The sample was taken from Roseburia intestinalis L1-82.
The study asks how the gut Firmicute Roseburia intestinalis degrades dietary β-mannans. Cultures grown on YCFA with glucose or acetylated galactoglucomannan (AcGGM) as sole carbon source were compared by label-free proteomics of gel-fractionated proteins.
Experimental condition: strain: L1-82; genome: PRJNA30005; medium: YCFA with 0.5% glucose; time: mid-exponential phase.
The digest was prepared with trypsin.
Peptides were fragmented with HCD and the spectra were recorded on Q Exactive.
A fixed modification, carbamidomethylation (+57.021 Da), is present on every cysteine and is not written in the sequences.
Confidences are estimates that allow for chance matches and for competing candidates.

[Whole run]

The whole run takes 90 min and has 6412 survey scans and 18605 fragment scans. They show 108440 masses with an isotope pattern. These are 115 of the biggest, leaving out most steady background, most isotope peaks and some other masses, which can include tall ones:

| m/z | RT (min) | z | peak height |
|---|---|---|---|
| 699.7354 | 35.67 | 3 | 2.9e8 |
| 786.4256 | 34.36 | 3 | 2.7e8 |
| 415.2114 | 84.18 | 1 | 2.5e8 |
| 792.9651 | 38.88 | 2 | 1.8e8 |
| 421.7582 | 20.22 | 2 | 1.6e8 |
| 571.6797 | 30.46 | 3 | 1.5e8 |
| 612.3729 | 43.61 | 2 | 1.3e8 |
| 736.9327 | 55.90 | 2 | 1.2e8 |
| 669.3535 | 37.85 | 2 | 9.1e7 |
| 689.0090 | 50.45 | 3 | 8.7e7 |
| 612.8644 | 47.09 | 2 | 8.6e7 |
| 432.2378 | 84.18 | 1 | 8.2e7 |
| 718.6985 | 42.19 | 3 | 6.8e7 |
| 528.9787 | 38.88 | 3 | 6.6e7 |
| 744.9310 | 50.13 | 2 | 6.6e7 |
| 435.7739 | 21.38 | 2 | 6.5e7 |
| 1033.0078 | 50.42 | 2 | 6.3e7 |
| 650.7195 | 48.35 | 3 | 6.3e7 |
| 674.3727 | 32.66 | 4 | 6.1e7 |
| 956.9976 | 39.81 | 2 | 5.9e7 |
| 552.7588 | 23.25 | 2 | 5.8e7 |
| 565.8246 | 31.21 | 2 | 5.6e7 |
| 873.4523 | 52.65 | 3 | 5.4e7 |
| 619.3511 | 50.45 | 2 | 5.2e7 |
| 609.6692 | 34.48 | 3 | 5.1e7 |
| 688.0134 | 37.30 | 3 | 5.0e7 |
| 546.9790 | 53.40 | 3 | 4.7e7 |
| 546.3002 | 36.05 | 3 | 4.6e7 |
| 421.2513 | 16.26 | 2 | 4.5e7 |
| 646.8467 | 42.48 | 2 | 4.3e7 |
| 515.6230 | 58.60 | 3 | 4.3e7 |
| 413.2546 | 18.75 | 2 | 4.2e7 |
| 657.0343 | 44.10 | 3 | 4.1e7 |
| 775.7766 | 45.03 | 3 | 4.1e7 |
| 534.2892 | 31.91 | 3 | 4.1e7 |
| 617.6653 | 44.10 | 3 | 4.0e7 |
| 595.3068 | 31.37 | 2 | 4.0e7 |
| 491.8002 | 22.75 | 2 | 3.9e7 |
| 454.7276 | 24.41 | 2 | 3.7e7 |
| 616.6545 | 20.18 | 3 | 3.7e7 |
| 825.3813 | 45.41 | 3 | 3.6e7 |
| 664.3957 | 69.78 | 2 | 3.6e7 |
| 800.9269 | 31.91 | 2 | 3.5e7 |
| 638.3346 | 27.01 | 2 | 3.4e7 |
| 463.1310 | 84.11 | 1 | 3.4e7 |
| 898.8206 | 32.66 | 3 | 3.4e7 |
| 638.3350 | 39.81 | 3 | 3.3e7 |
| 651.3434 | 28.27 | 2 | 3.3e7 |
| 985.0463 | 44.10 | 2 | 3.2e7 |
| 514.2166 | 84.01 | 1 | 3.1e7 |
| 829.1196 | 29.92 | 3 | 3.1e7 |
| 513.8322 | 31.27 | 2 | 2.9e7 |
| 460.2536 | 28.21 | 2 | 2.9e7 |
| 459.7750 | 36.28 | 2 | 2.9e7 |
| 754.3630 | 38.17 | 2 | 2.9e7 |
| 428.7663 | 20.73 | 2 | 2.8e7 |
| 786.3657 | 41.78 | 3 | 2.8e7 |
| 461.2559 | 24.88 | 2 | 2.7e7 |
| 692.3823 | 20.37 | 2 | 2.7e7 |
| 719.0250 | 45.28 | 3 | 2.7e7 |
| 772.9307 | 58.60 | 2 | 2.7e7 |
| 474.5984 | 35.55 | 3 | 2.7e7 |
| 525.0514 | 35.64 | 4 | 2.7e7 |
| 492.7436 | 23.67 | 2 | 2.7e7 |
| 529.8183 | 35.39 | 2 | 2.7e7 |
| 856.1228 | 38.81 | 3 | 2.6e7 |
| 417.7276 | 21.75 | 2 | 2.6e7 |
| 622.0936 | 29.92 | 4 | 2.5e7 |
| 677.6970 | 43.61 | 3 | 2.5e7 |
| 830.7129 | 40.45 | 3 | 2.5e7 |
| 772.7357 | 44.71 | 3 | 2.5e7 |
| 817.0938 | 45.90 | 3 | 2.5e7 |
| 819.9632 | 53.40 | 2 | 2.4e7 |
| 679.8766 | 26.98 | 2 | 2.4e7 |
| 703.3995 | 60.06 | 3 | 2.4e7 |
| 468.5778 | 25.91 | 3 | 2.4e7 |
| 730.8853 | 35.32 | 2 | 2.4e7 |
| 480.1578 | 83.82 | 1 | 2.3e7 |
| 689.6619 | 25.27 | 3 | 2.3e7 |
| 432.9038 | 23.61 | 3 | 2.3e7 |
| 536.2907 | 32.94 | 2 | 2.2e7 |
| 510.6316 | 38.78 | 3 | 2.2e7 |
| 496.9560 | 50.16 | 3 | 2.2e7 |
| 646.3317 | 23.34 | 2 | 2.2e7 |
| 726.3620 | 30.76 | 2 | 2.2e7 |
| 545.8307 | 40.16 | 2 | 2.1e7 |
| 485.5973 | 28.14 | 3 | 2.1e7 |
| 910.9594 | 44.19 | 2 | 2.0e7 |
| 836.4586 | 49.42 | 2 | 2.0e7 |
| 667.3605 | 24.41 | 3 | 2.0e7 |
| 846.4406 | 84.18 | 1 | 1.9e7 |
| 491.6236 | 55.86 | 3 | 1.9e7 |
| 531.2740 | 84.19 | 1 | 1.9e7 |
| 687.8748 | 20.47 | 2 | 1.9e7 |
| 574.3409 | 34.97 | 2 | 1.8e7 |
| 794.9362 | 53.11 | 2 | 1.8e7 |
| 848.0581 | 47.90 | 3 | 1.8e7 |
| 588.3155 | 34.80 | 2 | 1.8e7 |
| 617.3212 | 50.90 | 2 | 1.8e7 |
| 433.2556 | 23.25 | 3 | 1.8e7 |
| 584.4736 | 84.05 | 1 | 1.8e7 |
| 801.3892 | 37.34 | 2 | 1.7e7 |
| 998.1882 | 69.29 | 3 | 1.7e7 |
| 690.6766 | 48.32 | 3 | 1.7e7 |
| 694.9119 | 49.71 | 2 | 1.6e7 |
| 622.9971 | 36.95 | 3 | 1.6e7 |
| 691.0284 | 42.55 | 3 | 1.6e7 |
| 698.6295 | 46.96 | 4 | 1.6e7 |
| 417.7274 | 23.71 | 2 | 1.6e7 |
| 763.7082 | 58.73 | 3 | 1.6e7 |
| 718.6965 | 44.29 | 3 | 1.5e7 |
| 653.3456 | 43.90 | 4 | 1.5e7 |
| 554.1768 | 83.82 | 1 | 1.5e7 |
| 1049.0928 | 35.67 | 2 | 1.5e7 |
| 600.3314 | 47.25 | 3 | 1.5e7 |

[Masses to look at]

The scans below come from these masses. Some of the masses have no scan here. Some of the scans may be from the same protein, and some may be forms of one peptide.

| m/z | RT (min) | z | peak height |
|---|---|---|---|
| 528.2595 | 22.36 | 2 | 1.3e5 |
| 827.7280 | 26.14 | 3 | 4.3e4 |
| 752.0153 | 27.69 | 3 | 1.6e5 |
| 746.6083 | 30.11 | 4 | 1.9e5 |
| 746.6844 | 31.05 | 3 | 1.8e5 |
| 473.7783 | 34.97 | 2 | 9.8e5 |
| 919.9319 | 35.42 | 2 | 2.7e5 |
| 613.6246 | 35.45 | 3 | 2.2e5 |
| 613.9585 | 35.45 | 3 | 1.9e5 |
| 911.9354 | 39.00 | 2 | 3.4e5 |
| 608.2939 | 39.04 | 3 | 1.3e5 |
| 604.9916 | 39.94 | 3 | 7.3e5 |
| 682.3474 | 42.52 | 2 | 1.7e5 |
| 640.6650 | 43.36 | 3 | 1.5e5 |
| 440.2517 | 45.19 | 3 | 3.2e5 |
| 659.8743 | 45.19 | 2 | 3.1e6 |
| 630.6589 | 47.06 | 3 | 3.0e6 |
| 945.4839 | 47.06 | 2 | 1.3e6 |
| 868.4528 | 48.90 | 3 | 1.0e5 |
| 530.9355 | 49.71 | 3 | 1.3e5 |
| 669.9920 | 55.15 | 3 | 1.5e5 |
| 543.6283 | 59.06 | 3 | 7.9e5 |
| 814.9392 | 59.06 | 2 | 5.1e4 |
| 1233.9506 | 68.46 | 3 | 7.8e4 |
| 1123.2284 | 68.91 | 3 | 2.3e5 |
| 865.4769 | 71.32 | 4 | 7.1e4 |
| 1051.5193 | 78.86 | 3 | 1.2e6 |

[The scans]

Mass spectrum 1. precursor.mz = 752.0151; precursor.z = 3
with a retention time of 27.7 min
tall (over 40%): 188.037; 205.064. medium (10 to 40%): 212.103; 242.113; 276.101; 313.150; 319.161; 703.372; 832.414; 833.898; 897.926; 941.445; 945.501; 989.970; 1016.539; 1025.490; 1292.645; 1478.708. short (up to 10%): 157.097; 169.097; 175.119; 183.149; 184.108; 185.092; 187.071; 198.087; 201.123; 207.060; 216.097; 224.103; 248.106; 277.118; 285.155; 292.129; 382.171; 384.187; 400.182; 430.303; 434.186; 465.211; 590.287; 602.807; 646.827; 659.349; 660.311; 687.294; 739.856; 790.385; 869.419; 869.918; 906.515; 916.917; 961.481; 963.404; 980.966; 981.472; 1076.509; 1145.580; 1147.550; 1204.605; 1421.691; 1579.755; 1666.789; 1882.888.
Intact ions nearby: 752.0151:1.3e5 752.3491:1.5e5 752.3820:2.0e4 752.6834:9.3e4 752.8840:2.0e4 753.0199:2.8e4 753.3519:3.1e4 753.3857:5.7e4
Assignment: GM[Oxidation]APSGASTGEFEALELRDGDK
Estimated confidence: 0.99
Peaks accounted for: internal PS-CO (157.097), internal AP (169.097), internal PS (185.092), internal GE (187.071), internal SGA-H2O (198.087), b(2) (205.064), b(3)-CH4SO (212.103), internal SGA (216.097), internal PSG-H2O (224.103), internal PSG (242.113), a(3) (248.106), b(3) (276.101), internal EF (277.118), internal APSG (313.150), y(3) (319.161), internal PSGAS (400.182), y(4) (434.186), y(5) (590.287), y(11)(2+) (646.827), y(19)(3+) (660.311), y(6) (703.372), y(13)(2+) (739.856), y(14)(2+) (790.385), y(7) (832.414), y(15)(2+) (833.898), y(16)(2+) (869.419), y(16)(2+) iso1 (869.918), y(17)(2+) (897.926), y(18)(2+) (941.445), y(8) (945.501), y(19)-H2O(2+) (980.966), y(19)-H2O(2+) iso1 (981.472), y(19)(2+) (989.970), y(9) (1016.539), y(20)(2+) (1025.490), y(10) (1145.580), y(11) (1292.645), y(12) (1421.691), y(13) (1478.708), y(14) (1579.755), y(15) (1666.789)

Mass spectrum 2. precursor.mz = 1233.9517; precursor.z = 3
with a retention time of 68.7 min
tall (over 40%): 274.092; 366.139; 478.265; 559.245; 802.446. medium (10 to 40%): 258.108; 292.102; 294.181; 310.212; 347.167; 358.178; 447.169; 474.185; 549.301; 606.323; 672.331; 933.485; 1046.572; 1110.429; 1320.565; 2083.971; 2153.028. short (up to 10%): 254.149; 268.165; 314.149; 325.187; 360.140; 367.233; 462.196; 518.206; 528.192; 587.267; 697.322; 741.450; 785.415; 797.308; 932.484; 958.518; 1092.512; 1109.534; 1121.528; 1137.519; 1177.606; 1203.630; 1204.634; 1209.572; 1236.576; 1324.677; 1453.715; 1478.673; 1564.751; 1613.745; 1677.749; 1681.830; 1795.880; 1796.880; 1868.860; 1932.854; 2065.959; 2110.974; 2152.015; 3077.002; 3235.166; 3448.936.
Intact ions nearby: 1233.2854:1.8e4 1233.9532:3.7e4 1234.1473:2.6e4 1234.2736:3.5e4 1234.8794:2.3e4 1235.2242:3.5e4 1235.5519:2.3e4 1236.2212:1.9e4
Assignment: LPVPMMNILN[Deamidated]GGAHAANTVDVQEFMIMPVGAPSFK via the M+2 peak
Estimated confidence: 0.50
Also possible: LPVPMMN[Deamidated]ILNGGAHAANTVDVQEFMIMPVGAPSFK via the M+2 peak, 0.15; LPVPMMNILNGGAHAAN[Deamidated]TVDVQEFMIMPVGAPSFK via the M+2 peak, 0.10; LPVPMMNILNGGAHAANTVDVQ[Deamidated]EFMIMPVGAPSFK via the M+2 peak, 0.10
Fragments explained for the leading candidate: internal PVG (254.149), y(2) (294.181), b(3) (310.212), internal PVGA (325.187), internal PMM (360.140), internal PMMN (474.185), y(4) (478.265), y(5) (549.301), internal PMMNI (587.267), y(6) (606.323), y(8)-NH3 (785.415), y(8) (802.446), y(9) (933.485), y(10) (1046.572), y(11) (1177.606), y(12) (1324.677), y(13) (1453.715), y(14)-NH3 (1564.751), y(16) (1795.880), y(16) iso1 (1796.880)

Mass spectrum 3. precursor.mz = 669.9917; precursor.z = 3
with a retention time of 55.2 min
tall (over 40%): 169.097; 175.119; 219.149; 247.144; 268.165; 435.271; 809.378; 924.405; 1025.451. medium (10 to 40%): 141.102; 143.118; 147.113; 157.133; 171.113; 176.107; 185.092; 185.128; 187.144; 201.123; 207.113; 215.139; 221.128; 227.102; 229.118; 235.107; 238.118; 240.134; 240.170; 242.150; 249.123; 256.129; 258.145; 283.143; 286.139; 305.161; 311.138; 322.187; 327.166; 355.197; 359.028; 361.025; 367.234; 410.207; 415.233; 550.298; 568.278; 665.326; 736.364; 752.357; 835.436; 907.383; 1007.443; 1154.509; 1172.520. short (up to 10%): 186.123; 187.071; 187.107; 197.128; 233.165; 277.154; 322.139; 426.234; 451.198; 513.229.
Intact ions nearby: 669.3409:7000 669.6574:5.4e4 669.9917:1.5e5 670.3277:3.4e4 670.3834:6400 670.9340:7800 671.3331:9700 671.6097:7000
Assignment: VFYASPAVFTN[Deamidated]GSDDIFR via the M+1 peak
Estimated confidence: 0.90
Peaks accounted for: internal PA-CO (141.102), internal AV-CO (143.118), internal PA (169.097), internal AV (171.113), y(1) (175.119), internal SP (185.092), internal DI-CO (201.123), internal YA-CO (207.113), a(2) (219.149), internal FT-CO (221.128), internal DI (229.118), internal YA (235.107), internal ASP-H2O (238.118), b(2) (247.144), internal FT (249.123), internal ASP (256.129), internal PAV (268.165), internal FY-CO (283.143), y(2)-NH3 (305.161), internal FY (311.138), internal YAS (322.139), y(2) (322.187), internal ASPA (327.166), internal SPAV (355.197), b(3) (410.207), internal PAVF (415.233), y(3) (435.271), y(9)(2+) (513.229), y(4) (550.298), b(5) (568.278), b(6) (665.326), b(7) (736.364), y(6) (752.357), y(7) (809.378), b(8) (835.436), y(8)-NH3 (907.383), y(8) (924.405), y(9)-H2O (1007.443), y(9) (1025.451), y(10)-H2O (1154.509), y(10) (1172.520)

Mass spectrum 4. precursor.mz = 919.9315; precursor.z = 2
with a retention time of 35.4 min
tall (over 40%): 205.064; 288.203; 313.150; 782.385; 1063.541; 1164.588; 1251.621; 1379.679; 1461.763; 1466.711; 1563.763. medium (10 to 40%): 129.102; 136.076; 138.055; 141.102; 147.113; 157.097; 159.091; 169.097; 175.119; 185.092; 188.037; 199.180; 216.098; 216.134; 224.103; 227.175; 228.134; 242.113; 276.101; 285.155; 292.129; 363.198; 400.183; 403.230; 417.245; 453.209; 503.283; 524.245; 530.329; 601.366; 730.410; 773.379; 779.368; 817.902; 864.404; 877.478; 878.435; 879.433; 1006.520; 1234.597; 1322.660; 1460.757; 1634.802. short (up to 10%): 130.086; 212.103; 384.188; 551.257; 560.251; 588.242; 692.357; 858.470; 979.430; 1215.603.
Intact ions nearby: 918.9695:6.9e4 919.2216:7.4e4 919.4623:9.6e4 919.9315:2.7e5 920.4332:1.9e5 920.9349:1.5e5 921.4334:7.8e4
Compared with scan 1, this peptide measures about 415.18 Da lighter. Recurring here: scan 1's b(2) and b(3). Shifted by that mass: that scan's y(6) to 288.203 (y(2) here), y(7) to 417.245 (y(3) here), y(8) to 530.329 (y(4) here), y(9) to 601.366 (y(5) here), y(10) to 730.410 (y(6) here).
Assignment: GM[Oxidation]APSGASTGEFEALELR
Estimated confidence: 0.99
Peaks accounted for: internal AP-CO (141.102), internal PS-CO (157.097), internal AP (169.097), y(1) (175.119), internal PS (185.092), b(2) (205.064), b(3)-CH4SO (212.103), internal SGA (216.098), internal PSG-H2O (224.103), internal PSG (242.113), b(3) (276.101), y(2) (288.203), internal APSG (313.150), internal PSGAS (400.183), y(3) (417.245), b(6)-CH4SO (453.209), b(7)-CH4SO (524.245), y(4) (530.329), a(7) (560.251), b(7) (588.242), y(5) (601.366), y(6) (730.410), y(15)-H2O(2+) (773.379), y(15)(2+) (782.385), y(16)(2+) (817.902), y(7) (877.478), y(8) (1006.520), y(9) (1063.541), y(10) (1164.588), y(11)-NH3 (1234.597), y(11) (1251.621), y(12) (1322.660), y(13) (1379.679), y(14) (1466.711), y(15) (1563.763), y(16) (1634.802)

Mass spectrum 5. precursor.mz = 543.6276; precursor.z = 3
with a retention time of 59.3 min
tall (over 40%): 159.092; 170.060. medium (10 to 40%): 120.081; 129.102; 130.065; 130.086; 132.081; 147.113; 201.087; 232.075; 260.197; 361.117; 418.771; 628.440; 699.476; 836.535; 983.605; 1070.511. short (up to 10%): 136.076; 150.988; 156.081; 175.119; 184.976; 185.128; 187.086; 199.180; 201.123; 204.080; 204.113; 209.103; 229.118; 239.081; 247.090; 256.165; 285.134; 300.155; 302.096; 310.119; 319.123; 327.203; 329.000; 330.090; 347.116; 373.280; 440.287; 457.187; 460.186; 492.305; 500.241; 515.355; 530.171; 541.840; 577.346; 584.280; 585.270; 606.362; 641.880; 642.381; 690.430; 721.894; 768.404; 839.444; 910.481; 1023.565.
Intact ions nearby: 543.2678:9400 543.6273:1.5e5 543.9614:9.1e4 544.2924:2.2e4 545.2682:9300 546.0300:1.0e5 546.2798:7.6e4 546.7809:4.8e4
Assignment: WCAEVFHALAALLK
Estimated confidence: 0.99
Peaks accounted for: Imm-F (120.081), y(1)-H2O (129.102), y(1)-NH3 (130.086), y(1) (147.113), Imm-W (159.092), internal AL (185.128), internal AE (201.087), internal EV-CO (201.123), internal CA-CO (204.080), internal HA (209.103), internal EV (229.118), internal CA (232.075), internal ALA (256.165), y(2) (260.197), internal FH (285.134), internal AEV (300.155), a(2) (319.123), internal ALAA (327.203), b(2) (347.116), internal CAE (361.117), y(3) (373.280), y(8)(2+) (418.771), internal CAEV (460.186), y(9)(2+) (492.305), y(5) (515.355), y(10)(2+) (541.840), b(10)-H2O(2+) (584.280), y(11)(2+) (606.362), y(6) (628.440), y(12)(2+) (641.880), y(12)(2+) iso1 (642.381), y(7) (699.476), y(13)(2+) (721.894), y(8) (836.535), y(9) (983.605)

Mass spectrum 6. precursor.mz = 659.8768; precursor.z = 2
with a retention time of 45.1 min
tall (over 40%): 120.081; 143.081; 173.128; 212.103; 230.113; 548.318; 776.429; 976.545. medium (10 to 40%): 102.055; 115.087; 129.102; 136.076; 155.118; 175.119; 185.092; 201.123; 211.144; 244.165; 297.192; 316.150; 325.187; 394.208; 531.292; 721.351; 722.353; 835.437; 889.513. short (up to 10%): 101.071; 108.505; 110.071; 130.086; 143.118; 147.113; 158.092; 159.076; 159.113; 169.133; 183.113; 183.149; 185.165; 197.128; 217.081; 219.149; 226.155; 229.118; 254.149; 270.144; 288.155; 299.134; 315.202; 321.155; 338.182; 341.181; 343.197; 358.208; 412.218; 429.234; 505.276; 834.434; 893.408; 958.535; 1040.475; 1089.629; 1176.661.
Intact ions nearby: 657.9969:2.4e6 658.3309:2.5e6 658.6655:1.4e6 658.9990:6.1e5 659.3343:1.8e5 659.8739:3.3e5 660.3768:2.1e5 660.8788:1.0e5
Assignment: AASISLDIPLYR
Estimated confidence: 0.99
Peaks accounted for: a(2) (115.087), Imm-Y (136.076), b(2) (143.081), y(1)-NH3 (158.092), internal AS (159.076), internal SI-CO (173.128), y(1) (175.119), internal SI-H2O (183.113), internal IP-CO (183.149), internal SI (201.123), internal IP (211.144), b(3)-H2O (212.103), internal LD (229.118), b(3) (230.113), internal SIS-H2O (270.144), internal SIS (288.155), a(4) (315.202), internal SLD (316.150), y(2)-NH3 (321.155), b(4)-H2O (325.187), y(2) (338.182), b(4) (343.197), b(5)-H2O (412.218), internal ISLD (429.234), y(4)-NH3 (531.292), y(4) (548.318), y(6) (776.429), y(7) (889.513), y(8)-H2O (958.535), y(8) (976.545), y(9) (1089.629), y(10) (1176.661)

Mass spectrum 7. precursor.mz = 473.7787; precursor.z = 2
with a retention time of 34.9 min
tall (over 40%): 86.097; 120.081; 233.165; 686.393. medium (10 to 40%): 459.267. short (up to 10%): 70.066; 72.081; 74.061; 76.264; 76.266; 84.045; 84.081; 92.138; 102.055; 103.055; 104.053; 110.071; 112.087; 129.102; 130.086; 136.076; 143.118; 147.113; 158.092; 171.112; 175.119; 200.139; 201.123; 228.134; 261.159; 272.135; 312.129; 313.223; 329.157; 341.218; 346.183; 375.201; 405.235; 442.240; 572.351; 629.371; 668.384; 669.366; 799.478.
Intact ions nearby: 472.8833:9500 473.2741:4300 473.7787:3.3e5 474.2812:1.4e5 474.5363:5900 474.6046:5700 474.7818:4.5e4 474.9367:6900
Assignment: FLGGILGNR
Estimated confidence: 0.99
Peaks accounted for: Imm-L/I (86.097), Imm-R-NH3 (112.087), Imm-F (120.081), internal LG-CO (143.118), y(1)-NH3 (158.092), internal LG (171.112), y(1) (175.119), internal LGG (228.134), a(2) (233.165), b(2) (261.159), y(2)-NH3 (272.135), y(3)-NH3 (329.157), internal LGGI (341.218), y(3) (346.183), b(4) (375.201), y(4)-NH3 (442.240), y(4) (459.267), y(5) (572.351), y(6) (629.371), y(7)-NH3 (669.366), y(7) (686.393), y(8) (799.478)

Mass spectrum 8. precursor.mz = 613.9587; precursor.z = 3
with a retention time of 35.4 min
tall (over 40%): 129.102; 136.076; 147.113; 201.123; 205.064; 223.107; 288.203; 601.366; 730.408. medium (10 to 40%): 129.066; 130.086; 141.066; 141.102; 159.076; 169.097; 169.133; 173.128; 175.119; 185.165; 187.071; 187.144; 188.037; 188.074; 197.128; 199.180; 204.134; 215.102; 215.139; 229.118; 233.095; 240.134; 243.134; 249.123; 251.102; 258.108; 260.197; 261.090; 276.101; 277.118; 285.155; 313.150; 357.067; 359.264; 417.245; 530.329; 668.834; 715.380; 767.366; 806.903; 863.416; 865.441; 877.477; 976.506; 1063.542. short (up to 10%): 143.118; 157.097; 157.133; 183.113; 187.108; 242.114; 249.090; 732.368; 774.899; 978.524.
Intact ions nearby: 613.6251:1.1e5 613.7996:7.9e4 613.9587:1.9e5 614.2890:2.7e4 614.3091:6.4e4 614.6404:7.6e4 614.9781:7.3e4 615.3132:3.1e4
Assignment: GM[Oxidation]APSGASTGEFEALELR via the M+1 peak
Estimated confidence: 0.99
Peaks accounted for: b(2)-CH4SO (141.066), y(1) (175.119), b(2) (205.064), internal PSG (242.114), b(3) (276.101), y(2) (288.203), internal APSG (313.150), y(3) (417.245), y(4) (530.329), y(5) (601.366), y(6) (730.408), y(7) (877.477), y(9) (1063.542)

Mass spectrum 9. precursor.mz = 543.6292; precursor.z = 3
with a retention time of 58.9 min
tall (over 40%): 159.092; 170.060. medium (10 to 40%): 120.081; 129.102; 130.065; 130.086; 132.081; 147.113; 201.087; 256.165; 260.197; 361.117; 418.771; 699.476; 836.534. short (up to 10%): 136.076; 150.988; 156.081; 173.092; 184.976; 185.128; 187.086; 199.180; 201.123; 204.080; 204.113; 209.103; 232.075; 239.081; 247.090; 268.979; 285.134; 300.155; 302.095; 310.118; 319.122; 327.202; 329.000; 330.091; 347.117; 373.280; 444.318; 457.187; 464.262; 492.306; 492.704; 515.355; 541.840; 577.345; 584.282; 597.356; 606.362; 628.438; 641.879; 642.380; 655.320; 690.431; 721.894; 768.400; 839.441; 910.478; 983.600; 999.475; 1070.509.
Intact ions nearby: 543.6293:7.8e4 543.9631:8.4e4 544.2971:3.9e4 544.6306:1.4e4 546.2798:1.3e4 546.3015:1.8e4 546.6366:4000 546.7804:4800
Same precursor as scan 5 and at about the same time. The peaks in common include that scan's y(8), y(8)(2+), y(9), y(9)(2+), y(10)(2+), y(11)(2+), y(12)(2+) and y(13)(2+).
Assignment: WCAEVFHALAALLK
Estimated confidence: 0.99
Peaks accounted for: Imm-F (120.081), y(1)-H2O (129.102), y(1)-NH3 (130.086), y(1) (147.113), Imm-W (159.092), internal AE-CO (173.092), internal AL (185.128), internal AE (201.087), internal CA-CO (204.080), internal HA (209.103), internal CA (232.075), internal ALA (256.165), y(2) (260.197), internal FH (285.134), internal AEV (300.155), a(2) (319.122), internal ALAA (327.202), b(2) (347.117), internal CAE (361.117), y(3) (373.280), y(8)(2+) (418.771), y(4) (444.318), y(9)(2+) (492.306), y(5) (515.355), y(10)(2+) (541.840), y(11)-H2O(2+) (597.356), y(11)(2+) (606.362), y(6) (628.438), y(12)(2+) (641.879), y(12)(2+) iso1 (642.380), y(7) (699.476), y(13)(2+) (721.894), y(8) (836.534), y(9) (983.600)

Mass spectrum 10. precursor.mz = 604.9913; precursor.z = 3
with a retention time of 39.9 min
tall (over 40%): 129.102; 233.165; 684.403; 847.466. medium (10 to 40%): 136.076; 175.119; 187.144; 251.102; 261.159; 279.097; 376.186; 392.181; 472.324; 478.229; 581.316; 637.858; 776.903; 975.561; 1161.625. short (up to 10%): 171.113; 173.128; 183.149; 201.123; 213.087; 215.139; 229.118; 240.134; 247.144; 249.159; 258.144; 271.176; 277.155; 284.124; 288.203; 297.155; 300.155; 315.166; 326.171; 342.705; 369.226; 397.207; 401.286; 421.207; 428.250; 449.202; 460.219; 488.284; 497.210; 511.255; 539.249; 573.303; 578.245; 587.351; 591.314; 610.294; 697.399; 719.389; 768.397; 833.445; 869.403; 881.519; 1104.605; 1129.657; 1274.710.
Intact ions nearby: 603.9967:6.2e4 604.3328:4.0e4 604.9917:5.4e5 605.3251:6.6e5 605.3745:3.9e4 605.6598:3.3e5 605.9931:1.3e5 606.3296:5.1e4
Assignment: FIDYIGEKYPDAILR
Estimated confidence: 0.99
Peaks accounted for: Imm-Y (136.076), internal IG (171.113), y(1) (175.119), internal ID-CO (201.123), internal PD (213.087), internal ID (229.118), a(2) (233.165), internal EK-H2O (240.134), internal YI-CO (249.159), internal DY-CO (251.102), internal EK (258.144), b(2) (261.159), y(2)-NH3 (271.176), internal YI (277.155), internal DY (279.097), internal PDA (284.124), y(2) (288.203), internal GEK-H2O (297.155), internal IGE (300.155), internal GEK (315.166), y(6)(2+) (342.705), b(3) (376.186), internal IDY (392.181), internal PDAI (397.207), y(3) (401.286), internal EKY (421.207), internal IGEK (428.250), internal DYIG (449.202), y(4) (472.324), internal GEKY (478.229), y(8)(2+) (488.284), a(4) (511.255), b(4) (539.249), y(10)(2+) (581.316), y(5) (587.351), y(11)(2+) (637.858), y(6) (684.403), y(12)(2+) (719.389), y(13)-NH3(2+) (768.397), y(13)(2+) (776.903), y(14)(2+) (833.445), y(7) (847.466), y(8) (975.561), y(9) (1104.605), y(10) (1161.625), y(11) (1274.710)

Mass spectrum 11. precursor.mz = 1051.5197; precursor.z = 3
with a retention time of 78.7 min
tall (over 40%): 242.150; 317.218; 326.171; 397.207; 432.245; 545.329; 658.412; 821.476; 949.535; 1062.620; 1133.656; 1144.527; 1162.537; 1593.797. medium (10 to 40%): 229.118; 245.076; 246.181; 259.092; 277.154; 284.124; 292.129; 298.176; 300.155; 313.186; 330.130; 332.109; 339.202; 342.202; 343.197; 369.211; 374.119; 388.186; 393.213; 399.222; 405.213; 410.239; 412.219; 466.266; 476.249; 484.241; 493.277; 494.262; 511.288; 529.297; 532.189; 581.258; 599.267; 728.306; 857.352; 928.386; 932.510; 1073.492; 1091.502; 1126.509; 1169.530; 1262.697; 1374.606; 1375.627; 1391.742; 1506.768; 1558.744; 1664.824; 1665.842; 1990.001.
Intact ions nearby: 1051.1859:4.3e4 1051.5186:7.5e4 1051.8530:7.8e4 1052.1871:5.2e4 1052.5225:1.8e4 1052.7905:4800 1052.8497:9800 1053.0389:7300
Assignment: GLATSVGDEGGFAPDLASDEEAIQYILDAVK via the M+1 peak
Estimated confidence: 0.99
Peaks accounted for: internal DL (229.118), b(3) (242.150), internal DE (245.076), y(2) (246.181), internal EE (259.092), internal YI (277.154), internal APD (284.124), internal QY (292.129), internal DLA (300.155), internal AIQ (313.186), y(3) (317.218), internal PDL (326.171), internal EEA (330.130), internal SDE (332.109), internal ILD (342.202), b(4) (343.197), internal DEE (374.119), internal APDL (397.207), internal LDAV (399.222), internal IQY (405.213), b(5)-H2O (412.219), y(4) (432.245), y(8)-H2O(2+) (466.266), internal AIQY (476.249), internal PDLAS (484.241), b(6)-H2O (511.288), b(6) (529.297), y(5) (545.329), internal PDLASD (599.267), y(6) (658.412), y(7) (821.476), y(8)-NH3 (932.510), y(8) (949.535), y(9) (1062.620), b(12)-H2O (1073.492), b(12) (1091.502), y(10) (1133.656), b(13)-H2O (1144.527), b(13) (1162.537), y(11) (1262.697), b(15) (1374.606), y(12) (1391.742), y(13) (1506.768), b(17) (1558.744), y(14) (1593.797), y(15) (1664.824), y(18) (1990.001)

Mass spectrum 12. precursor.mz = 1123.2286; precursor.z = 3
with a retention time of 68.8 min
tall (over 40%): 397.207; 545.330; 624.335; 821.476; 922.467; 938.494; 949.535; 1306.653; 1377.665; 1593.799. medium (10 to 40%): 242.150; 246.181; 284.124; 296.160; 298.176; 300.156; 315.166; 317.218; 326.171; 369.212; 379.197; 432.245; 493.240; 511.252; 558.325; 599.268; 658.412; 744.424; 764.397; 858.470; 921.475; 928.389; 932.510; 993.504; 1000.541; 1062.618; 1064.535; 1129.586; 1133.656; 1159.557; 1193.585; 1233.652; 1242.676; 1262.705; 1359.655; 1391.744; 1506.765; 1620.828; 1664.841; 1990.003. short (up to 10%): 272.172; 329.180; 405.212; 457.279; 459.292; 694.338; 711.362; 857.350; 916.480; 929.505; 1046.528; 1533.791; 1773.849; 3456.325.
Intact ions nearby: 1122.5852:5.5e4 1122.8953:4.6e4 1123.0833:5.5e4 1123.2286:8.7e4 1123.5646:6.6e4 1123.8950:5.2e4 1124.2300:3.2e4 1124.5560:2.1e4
Assignment: SKGLATSVGDEGGFAPDLASDEEAIQYILDAVK via the M+1 peak
Estimated confidence: 0.99
Peaks accounted for: internal IQ (242.150), y(2) (246.181), internal APD (284.124), internal DLA (300.156), y(3) (317.218), internal PDL (326.171), b(4)-NH3 (369.212), internal APDL (397.207), internal IQY (405.212), y(4) (432.245), b(5) (457.279), y(5) (545.330), b(6) (558.325), internal PDLASD (599.268), y(6) (658.412), b(8) (744.424), y(7) (821.476), b(10) (916.480), y(8)-NH3 (932.510), y(8) (949.535), y(9) (1062.618), y(10) (1133.656), b(13) (1159.557), y(11) (1262.705), b(15)-H2O (1359.655), b(15) (1377.665), y(12) (1391.744), y(13) (1506.765), y(14) (1593.799), y(15) (1664.841), b(19) (1773.849), y(18) (1990.003)

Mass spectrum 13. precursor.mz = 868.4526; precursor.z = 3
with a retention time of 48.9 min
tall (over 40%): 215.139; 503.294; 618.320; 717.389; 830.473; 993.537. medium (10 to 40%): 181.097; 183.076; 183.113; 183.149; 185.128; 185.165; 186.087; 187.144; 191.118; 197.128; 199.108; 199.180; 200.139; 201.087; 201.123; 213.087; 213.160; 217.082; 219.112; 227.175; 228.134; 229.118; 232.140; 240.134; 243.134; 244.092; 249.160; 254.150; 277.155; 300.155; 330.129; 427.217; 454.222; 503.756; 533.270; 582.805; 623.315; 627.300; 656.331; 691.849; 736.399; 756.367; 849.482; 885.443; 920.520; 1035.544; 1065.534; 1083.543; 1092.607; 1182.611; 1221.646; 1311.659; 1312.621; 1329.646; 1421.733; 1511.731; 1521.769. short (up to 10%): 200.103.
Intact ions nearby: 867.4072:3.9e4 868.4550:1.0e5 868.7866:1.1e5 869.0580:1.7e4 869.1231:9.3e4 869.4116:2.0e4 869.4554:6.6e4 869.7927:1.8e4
Assignment: EILDSRGNPTVEAEVYLVDGTIGR
Estimated confidence: 0.99
Peaks accounted for: internal PT-H2O (181.097), internal EA-H2O (183.076), internal TV-H2O (183.113), internal LV-CO (185.165), internal PT (199.108), internal IL-CO (199.180), internal EA (201.087), internal TV (201.123), internal LV (213.160), a(2) (215.139), internal IL (227.175), internal LD (229.118), y(2) (232.140), b(2) (243.134), internal YL-CO (249.160), internal YL (277.155), internal VEA (300.155), internal EAE (330.129), internal PTVE (427.217), y(5) (503.294), b(10)-H2O(2+) (533.270), b(11)-H2O(2+) (582.805), y(6) (618.320), internal PTVEAE (627.300), b(12)(2+) (656.331), b(13)(2+) (691.849), y(7) (717.389), b(14)(2+) (756.367), y(8) (830.473), b(8) (885.443), y(9) (993.537), b(10)-H2O (1065.534), b(10) (1083.543), y(10) (1092.607), b(11) (1182.611), y(11) (1221.646), b(12) (1311.659), y(13) (1421.733), b(14) (1511.731)

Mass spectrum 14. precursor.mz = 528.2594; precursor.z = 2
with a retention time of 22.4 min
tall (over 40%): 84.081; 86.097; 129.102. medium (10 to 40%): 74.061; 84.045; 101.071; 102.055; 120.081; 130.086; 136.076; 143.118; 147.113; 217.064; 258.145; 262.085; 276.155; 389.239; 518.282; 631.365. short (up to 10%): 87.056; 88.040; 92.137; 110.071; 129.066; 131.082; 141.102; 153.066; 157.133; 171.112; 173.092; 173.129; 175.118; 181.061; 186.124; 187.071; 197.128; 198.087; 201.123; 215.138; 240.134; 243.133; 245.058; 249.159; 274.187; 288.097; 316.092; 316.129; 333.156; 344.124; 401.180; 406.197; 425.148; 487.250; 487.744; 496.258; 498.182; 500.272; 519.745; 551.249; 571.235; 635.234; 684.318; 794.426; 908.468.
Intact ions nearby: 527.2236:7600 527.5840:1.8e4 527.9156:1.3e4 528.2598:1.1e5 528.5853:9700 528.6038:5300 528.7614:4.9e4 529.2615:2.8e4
Assignment: M[Oxidation]NYLEIEK
Estimated confidence: 0.99
Peaks accounted for: Imm-E-H2O (84.045), Imm-K-NH3 (84.081), Imm-L/I (86.097), Imm-N (87.056), Imm-E (102.055), y(1)-H2O (129.102), y(1)-NH3 (130.086), Imm-Y (136.076), y(1) (147.113), b(2)-CH4SO (198.087), internal LE-CO (215.138), internal LE (243.133), b(2)-NH3 (245.058), y(2)-H2O (258.145), b(2) (262.085), y(2) (276.155), y(3) (389.239), internal YLE (406.197), b(3) (425.148), prec-CH4SO(2+) (496.258), y(4)-H2O (500.272), y(4) (518.282), prec-NH3(2+) (519.745), y(5) (631.365), y(6) (794.426), y(7) (908.468)

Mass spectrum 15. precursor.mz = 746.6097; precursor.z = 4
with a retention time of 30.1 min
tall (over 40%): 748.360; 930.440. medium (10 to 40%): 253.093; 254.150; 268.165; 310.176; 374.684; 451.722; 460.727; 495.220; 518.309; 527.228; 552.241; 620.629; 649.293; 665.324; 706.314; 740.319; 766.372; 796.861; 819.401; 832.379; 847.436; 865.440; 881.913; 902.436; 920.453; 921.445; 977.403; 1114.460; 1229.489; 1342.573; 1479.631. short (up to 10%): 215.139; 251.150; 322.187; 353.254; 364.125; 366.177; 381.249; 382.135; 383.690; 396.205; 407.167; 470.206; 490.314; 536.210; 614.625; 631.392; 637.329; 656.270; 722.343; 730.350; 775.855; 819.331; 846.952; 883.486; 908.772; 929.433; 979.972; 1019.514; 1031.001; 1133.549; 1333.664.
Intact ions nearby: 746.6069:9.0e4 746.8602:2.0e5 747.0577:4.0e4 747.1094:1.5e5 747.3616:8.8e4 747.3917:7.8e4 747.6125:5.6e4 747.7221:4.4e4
Assignment: not identified

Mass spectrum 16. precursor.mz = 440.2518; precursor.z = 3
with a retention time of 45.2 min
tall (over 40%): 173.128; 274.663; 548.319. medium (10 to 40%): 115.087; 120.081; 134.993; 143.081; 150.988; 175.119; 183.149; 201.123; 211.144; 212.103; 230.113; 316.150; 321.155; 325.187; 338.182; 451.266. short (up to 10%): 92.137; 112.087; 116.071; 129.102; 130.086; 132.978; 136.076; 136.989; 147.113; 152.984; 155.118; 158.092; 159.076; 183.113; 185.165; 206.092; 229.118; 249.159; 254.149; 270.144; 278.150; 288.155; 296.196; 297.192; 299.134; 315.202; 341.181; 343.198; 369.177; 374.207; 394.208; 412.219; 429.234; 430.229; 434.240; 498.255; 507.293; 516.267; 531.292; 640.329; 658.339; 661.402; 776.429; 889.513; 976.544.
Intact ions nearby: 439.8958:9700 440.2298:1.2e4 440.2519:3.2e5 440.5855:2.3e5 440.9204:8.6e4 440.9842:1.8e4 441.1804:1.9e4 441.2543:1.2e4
The same neutral mass as scan 6, at another charge and at about the same time. Recurring here: scan 6's b(3), b(4), y(1), y(2), y(4), y(6), y(7) and y(8).
Assignment: AASISLDIPLYR
Estimated confidence: 0.99
Peaks accounted for: Imm-R-NH3 (112.087), a(2) (115.087), Imm-Y (136.076), b(2) (143.081), y(1)-NH3 (158.092), internal AS (159.076), internal SI-CO (173.128), y(1) (175.119), internal SI-H2O (183.113), internal IP-CO (183.149), internal SI (201.123), internal IP (211.144), b(3)-H2O (212.103), internal LD (229.118), b(3) (230.113), internal SIS-H2O (270.144), y(4)(2+) (274.663), internal SIS (288.155), a(4) (315.202), internal SLD (316.150), y(2)-NH3 (321.155), b(4)-H2O (325.187), y(2) (338.182), b(4) (343.198), internal PLY (374.207), b(5)-H2O (412.219), internal ISLD (429.234), b(5) (430.229), y(3) (451.266), y(4)-NH3 (531.292), y(4) (548.319), b(7)-H2O (640.329), b(7) (658.339), y(5) (661.402), y(6) (776.429), y(7) (889.513), y(8) (976.544)

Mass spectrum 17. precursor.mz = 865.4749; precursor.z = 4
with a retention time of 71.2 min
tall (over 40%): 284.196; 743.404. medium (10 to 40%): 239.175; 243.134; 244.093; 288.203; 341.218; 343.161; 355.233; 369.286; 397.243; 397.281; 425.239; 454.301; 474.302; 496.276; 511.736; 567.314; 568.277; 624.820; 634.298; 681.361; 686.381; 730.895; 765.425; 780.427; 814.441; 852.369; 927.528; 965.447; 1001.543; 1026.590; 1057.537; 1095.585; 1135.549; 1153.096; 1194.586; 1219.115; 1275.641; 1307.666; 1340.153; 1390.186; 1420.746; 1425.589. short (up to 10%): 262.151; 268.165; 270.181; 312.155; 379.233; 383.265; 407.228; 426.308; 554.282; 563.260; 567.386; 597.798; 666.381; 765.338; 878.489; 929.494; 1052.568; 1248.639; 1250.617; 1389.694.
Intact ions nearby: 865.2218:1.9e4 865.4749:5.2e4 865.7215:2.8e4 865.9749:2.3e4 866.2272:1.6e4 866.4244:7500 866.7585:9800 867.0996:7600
Assignment: DRQHLAEDGIIIVVLTLESGSGQVLAGPDIVSR via the M+1 peak
Estimated confidence: 0.30
Also possible: DRQHLAEDGIIIVVLTLESGSGQ[Deamidated]VLAGPDIVSR, 0.05
Fragments explained for the leading candidate: y(2) (262.151), internal GII (284.196), internal QVL (341.218), internal GIII (397.281), internal PDIV (425.239), y(4) (474.302), b(9)(2+) (511.736), b(10)(2+) (568.277), b(11)(2+) (624.820), b(12)(2+) (681.361), y(6) (686.381), b(13)(2+) (730.895), y(7) (743.404), y(30)(4+) (765.425), b(14)(2+) (780.427), y(8) (814.441), b(16)-H2O(2+) (878.489), y(9) (927.528), b(8) (965.447), y(10) (1026.590), b(10) (1135.549), b(11) (1248.639)

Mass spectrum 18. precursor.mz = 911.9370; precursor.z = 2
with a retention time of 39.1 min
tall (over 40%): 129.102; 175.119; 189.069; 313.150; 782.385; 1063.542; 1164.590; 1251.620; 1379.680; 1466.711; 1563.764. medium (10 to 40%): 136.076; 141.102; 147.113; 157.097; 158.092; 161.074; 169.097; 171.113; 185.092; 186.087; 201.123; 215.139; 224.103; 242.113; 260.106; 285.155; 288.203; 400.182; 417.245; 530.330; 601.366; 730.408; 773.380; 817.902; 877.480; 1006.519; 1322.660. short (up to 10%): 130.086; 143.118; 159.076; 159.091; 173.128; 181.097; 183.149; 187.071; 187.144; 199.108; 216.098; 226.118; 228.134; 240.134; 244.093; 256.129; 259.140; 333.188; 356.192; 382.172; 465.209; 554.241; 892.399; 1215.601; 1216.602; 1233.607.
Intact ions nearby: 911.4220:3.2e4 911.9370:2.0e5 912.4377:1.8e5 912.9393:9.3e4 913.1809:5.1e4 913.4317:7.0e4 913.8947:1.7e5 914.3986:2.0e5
Compared with scan 4, the neutral mass is about 15.99 Da lighter. The peaks in common include scan 4's y(10), y(11), y(12), y(13), y(14), y(15), y(15)(2+) and y(16)(2+). Moved by the same mass: that scan's b(2) to 189.069, b(3) to 260.106.
Assignment: GMAPSGASTGEFEALELR
Estimated confidence: 0.99
Peaks accounted for: internal AP-CO (141.102), internal PS-CO (157.097), y(1)-NH3 (158.092), internal AS (159.076), a(2) (161.074), internal AP (169.097), y(1) (175.119), internal PS (185.092), internal GE (187.071), b(2) (189.069), internal SGA (216.098), internal PSG-H2O (224.103), internal PSG (242.113), internal APS (256.129), b(3) (260.106), y(2) (288.203), internal APSG (313.150), internal PSGAS (400.182), y(3) (417.245), y(4) (530.330), b(7)-H2O (554.241), y(5) (601.366), y(6) (730.408), y(15)-H2O(2+) (773.380), y(15)(2+) (782.385), y(16)(2+) (817.902), y(7) (877.480), y(8) (1006.519), y(9) (1063.542), y(10) (1164.590), y(11)-H2O (1233.607), y(11) (1251.620), y(12) (1322.660), y(13) (1379.680), y(14) (1466.711), y(15) (1563.764)

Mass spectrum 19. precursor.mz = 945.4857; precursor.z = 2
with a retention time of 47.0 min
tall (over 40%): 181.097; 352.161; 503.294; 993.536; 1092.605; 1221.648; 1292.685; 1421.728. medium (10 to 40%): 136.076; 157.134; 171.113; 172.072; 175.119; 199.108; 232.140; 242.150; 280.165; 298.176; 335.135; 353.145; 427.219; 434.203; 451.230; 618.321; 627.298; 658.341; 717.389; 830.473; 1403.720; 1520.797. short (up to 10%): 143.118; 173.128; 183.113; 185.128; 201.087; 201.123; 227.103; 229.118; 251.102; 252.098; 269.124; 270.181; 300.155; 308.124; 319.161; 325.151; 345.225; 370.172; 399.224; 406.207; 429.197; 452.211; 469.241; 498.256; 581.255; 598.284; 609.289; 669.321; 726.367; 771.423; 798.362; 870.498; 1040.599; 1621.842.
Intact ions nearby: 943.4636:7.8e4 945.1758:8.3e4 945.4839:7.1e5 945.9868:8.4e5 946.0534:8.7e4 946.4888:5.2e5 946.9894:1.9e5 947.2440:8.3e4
Relative to scan 13, this peptide measures about 713.38 Da lighter. The peaks in common include scan 13's y(5), y(6), y(7), y(8), y(9), y(10), y(11) and y(13). Shifted by that mass: scan 13's b(10) to 370.172 (b(4) here), b(11) to 469.241 (b(5) here), b(12) to 598.284 (b(6) here), b(14) to 798.362 (b(8) here).
Assignment: GNPTVEAEVYLVDGTIGR
Estimated confidence: 0.99
Peaks accounted for: Imm-Y (136.076), internal IG-CO (143.118), internal IG (171.113), b(2) (172.072), internal TV-CO (173.128), y(1) (175.119), internal PT-H2O (181.097), internal TV-H2O (183.113), internal PT (199.108), internal EA (201.087), internal TV (201.123), internal VE (229.118), y(2) (232.140), b(3)-NH3 (252.098), b(3) (269.124), internal PTV-H2O (280.165), internal PTV (298.176), internal VEA (300.155), y(3) (345.225), b(4)-H2O (352.161), b(4)-NH3 (353.145), b(4) (370.172), internal PTVE (427.219), internal VEAE (429.197), b(5)-H2O (451.230), b(5)-NH3 (452.211), b(5) (469.241), internal PTVEA (498.256), y(5) (503.294), b(6)-NH3 (581.255), b(6) (598.284), y(6) (618.321), internal PTVEAE (627.298), b(7) (669.321), y(7) (717.389), b(8) (798.362), y(8) (830.473), y(9) (993.536), y(10) (1092.605), y(11) (1221.648), y(12) (1292.685), y(13)-H2O (1403.720), y(13) (1421.728), y(14) (1520.797), y(15) (1621.842)

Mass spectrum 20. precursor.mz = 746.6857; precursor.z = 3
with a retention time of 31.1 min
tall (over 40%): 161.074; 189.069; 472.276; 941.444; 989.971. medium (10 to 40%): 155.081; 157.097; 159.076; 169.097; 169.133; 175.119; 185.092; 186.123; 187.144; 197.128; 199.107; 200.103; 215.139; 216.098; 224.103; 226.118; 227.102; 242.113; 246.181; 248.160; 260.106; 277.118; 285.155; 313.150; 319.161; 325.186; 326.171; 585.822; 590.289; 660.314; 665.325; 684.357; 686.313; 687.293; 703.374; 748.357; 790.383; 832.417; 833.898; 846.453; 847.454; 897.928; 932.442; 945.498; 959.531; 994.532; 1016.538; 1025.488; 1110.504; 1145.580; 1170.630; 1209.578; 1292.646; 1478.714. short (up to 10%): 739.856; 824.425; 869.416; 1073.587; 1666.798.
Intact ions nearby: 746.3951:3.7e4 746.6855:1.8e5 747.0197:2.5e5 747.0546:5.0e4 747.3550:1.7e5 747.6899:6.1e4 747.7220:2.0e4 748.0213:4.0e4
Against scan 1, this peptide measures about 15.99 Da lighter. The peaks in common include that scan's y(15), y(15)(2+), y(16)(2+), y(17)(2+), y(18)(2+), y(19)(2+), y(19)(3+) and y(20)(2+). Moved by the same mass: scan 1's b(2) to 189.069, b(3) to 260.106.
Assignment: GMAPSGASTGEFEALELRDGDK
Estimated confidence: 0.99
Peaks accounted for: internal PS-CO (157.097), internal AS (159.076), a(2) (161.074), internal AP (169.097), internal PS (185.092), b(2) (189.069), internal SGA (216.098), internal PSG-H2O (224.103), internal PSG (242.113), b(3) (260.106), internal EF (277.118), internal APSG (313.150), y(3) (319.161), y(5) (590.289), y(19)(3+) (660.314), y(6) (703.374), y(13)(2+) (739.856), y(14)(2+) (790.383), y(7) (832.417), y(15)(2+) (833.898), y(16)(2+) (869.416), y(17)(2+) (897.928), y(18)-H2O(2+) (932.442), y(18)(2+) (941.444), y(8) (945.498), y(19)(2+) (989.971), y(9) (1016.538), y(20)(2+) (1025.488), y(10) (1145.580), y(11) (1292.646), y(13) (1478.714), y(15) (1666.798)

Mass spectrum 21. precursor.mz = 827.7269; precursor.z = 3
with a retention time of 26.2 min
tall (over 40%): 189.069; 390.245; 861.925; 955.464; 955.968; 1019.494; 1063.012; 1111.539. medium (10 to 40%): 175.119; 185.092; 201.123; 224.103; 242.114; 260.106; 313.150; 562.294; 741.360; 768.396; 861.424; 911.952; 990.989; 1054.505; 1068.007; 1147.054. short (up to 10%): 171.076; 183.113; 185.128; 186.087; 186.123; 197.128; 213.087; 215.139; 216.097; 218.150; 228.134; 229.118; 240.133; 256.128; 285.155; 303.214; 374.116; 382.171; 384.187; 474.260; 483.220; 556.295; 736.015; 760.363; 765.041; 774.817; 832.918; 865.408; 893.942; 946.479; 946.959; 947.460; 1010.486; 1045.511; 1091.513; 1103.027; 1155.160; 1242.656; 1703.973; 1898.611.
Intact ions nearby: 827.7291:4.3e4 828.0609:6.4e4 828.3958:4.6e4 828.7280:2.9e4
Relative to scan 20, the neutral mass is about 243.12 Da heavier. The peaks in common include scan 20's b(2) and b(3). Shifted by that mass, divided by the ion's charge: scan 20's y(3) to 562.294 (y(5) here), y(13)(2+) to 861.424 (y(15)(2+) here), y(14)(2+) to 911.952 (y(16)(2+) here), y(15)(2+) to 955.464 (y(17)(2+) here), y(16)(2+) to 990.989 (y(18)(2+) here).
Assignment: GMAPSGASTGEFEALELRDGDKSR
Estimated confidence: 0.99
Peaks accounted for: y(1) (175.119), internal PS (185.092), internal AL (185.128), b(2) (189.069), internal SGA (216.097), internal PSG-H2O (224.103), internal PSG (242.114), internal APS (256.128), b(3) (260.106), internal APSG (313.150), y(3) (390.245), y(5) (562.294), y(21)(3+) (741.360), y(22)(3+) (765.041), y(13)(2+) (768.396), y(14)(2+) (832.918), y(15)(2+) (861.424), y(15)(2+) iso1 (861.925), y(16)(2+) (911.952), y(17)-NH3(2+) (946.959), y(17)-NH3(2+) iso1 (947.460), y(17)(2+) (955.464), y(17)(2+) iso1 (955.968), y(18)(2+) (990.989), y(19)-H2O(2+) (1010.486), y(19)(2+) (1019.494), y(20)-NH3(2+) (1054.505), y(20)(2+) (1063.012), y(21)-NH3(2+) (1103.027), y(21)(2+) (1111.539), y(22)(2+) (1147.054)

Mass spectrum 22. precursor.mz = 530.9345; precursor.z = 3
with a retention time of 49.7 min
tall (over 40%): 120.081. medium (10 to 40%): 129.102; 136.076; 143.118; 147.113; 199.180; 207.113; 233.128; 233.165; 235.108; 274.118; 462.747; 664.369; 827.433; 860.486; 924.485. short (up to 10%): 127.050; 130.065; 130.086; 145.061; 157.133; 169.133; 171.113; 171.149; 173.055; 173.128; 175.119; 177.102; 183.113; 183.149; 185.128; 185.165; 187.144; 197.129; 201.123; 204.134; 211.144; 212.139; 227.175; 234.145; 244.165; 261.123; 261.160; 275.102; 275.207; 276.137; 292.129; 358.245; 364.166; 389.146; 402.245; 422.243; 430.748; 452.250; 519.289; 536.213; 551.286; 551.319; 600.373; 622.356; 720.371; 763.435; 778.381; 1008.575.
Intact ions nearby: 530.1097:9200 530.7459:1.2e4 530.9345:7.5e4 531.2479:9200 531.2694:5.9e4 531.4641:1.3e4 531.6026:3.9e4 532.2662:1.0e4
Assignment: N[Deamidated]GFSFLPYLEM[Oxidation]KK
Estimated confidence: 0.98
Peaks accounted for: Imm-F (120.081), y(1)-H2O (129.102), y(1)-NH3 (130.086), Imm-Y (136.076), a(2) (145.061), y(1) (147.113), b(2) (173.055), internal LP-CO (183.149), internal FS-CO (207.113), internal LP (211.144), internal PY-CO (233.128), internal FL-CO (233.165), internal FS (235.108), internal PY (261.123), internal FL (261.160), y(2) (275.207), internal M[Oxidation]K (276.137), a(3) (292.129), y(3)-CH4SO (358.245), b(4)-H2O (389.146), y(3) (422.243), y(7)-CH4SO(2+) (430.748), y(7)(2+) (462.747), y(8)(2+) (519.289), b(5)-H2O (536.213), y(4) (551.286), y(5)-CH4SO (600.373), y(5) (664.369), y(6)-CH4SO (763.435), internal PYLEM[Oxidation]K (778.381), y(6) (827.433), y(7)-CH4SO (860.486), y(7) (924.485)

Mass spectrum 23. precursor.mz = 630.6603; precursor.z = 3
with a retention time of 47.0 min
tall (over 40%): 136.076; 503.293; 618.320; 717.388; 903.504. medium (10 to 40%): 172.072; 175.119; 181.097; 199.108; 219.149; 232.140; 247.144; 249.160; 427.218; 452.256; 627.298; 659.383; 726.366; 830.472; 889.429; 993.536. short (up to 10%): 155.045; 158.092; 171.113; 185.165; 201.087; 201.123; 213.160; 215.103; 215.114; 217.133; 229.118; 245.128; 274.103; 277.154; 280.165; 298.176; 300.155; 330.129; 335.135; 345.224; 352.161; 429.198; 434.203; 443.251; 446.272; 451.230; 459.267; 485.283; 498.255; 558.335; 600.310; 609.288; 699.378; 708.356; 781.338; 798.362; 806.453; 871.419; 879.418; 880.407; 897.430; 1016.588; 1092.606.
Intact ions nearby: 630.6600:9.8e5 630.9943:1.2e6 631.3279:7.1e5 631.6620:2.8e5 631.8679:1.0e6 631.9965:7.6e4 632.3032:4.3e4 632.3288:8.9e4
The same neutral mass as scan 19, in a different charge state and at about the same time. Recurring here: that scan's y(2), y(3), y(5), y(6), y(7), y(8), y(9) and y(10).
Assignment: GNPTVEAEVYLVDGTIGR
Estimated confidence: 0.99
Peaks accounted for: Imm-Y (136.076), b(2)-NH3 (155.045), y(1)-NH3 (158.092), internal IG (171.113), b(2) (172.072), y(1) (175.119), internal PT-H2O (181.097), internal LV-CO (185.165), internal PT (199.108), internal EA (201.087), internal TV (201.123), internal LV (213.160), internal VD (215.103), y(2)-NH3 (215.114), internal VE (229.118), y(2) (232.140), internal YL-CO (249.160), internal DGT (274.103), internal YL (277.154), internal PTV-H2O (280.165), internal PTV (298.176), internal VEA (300.155), internal EAE (330.129), y(3) (345.224), b(4)-H2O (352.161), internal PTVE (427.218), internal VEAE (429.198), y(4) (446.272), b(5)-H2O (451.230), y(5)-H2O (485.283), internal PTVEA (498.255), y(5) (503.293), y(6)-H2O (600.310), y(6) (618.320), internal PTVEAE (627.298), y(7)-H2O (699.378), y(7) (717.388), b(8)-NH3 (781.338), b(8) (798.362), y(8) (830.472), b(9)-H2O (879.418), b(9)-NH3 (880.407), b(9) (897.430), y(9) (993.536), y(10) (1092.606)

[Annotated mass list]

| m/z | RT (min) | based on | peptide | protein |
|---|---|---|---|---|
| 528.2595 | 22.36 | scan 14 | M[Oxidation]NYLEIEK | eno |
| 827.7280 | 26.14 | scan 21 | GMAPSGASTGEFEALELRDGDKSR | eno |
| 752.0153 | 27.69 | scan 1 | GM[Oxidation]APSGASTGEFEALELRDGDK | eno |
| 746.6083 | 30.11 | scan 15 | unknown | - |
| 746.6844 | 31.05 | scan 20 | GMAPSGASTGEFEALELRDGDK | eno |
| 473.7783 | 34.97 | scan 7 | FLGGILGNR | eno |
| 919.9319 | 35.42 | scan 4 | GM[Oxidation]APSGASTGEFEALELR | eno |
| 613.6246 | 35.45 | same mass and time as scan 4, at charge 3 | GM[Oxidation]APSGASTGEFEALELR | eno |
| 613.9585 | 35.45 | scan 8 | GM[Oxidation]APSGASTGEFEALELR via the M+1 peak | eno |
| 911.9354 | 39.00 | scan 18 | GMAPSGASTGEFEALELR | eno |
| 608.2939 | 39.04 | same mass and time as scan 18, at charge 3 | GMAPSGASTGEFEALELR | eno |
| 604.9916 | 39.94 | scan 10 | FIDYIGEKYPDAILR | Acetyltransferase, GNAT family (C7G8R8) |
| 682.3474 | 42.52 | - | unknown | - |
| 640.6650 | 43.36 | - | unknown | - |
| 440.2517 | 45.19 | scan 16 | AASISLDIPLYR | eno |
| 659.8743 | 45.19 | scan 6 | AASISLDIPLYR | eno |
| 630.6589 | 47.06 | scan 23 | GNPTVEAEVYLVDGTIGR | eno |
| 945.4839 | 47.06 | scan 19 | GNPTVEAEVYLVDGTIGR | eno |
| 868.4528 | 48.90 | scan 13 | EILDSRGNPTVEAEVYLVDGTIGR | eno |
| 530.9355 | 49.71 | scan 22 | N[Deamidated]GFSFLPYLEM[Oxidation]KK | Acetyltransferase, GNAT family (C7G8R8) |
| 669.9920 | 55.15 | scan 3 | VFYASPAVFTN[Deamidated]GSDDIFR via the M+1 peak | Acetyltransferase, GNAT family (C7G8R8) |
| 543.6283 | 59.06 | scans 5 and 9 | WCAEVFHALAALLK | eno |
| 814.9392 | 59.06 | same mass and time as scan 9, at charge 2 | WCAEVFHALAALLK | eno |
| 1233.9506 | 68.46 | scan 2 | LPVPMMNILN[Deamidated]GGAHAANTVDVQEFMIMPVGAPSFK via the M+2 peak (uncertain) | eno |
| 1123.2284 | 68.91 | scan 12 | SKGLATSVGDEGGFAPDLASDEEAIQYILDAVK via the M+1 peak | eno |
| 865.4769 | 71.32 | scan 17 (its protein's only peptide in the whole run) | DRQHLAEDGIIIVVLTLESGSGQVLAGPDIVSR via the M+1 peak (only a guess) | rnjA, if the peptide is right (rests on one peptide) |
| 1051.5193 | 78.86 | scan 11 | GLATSVGDEGGFAPDLASDEEAIQYILDAVK via the M+1 peak | eno |

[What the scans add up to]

- Scans 1, 2, 4, 5, 6, 7, 8, 9, 11, 12, 13, 14, 16, 18, 19, 20, 21 and 23: 12 peptides of Enolase (eno, C7G8A2). These scans cover residues 21-28, 33-80, 143-198 and 203-249 of its 451 residues.
- Scans 3, 10 and 22: 3 peptides of Acetyltransferase, GNAT family (ROSINTL182_06294, C7G8R8). These scans cover residues 106-123, 186-200 and 217-229 of its 229 residues.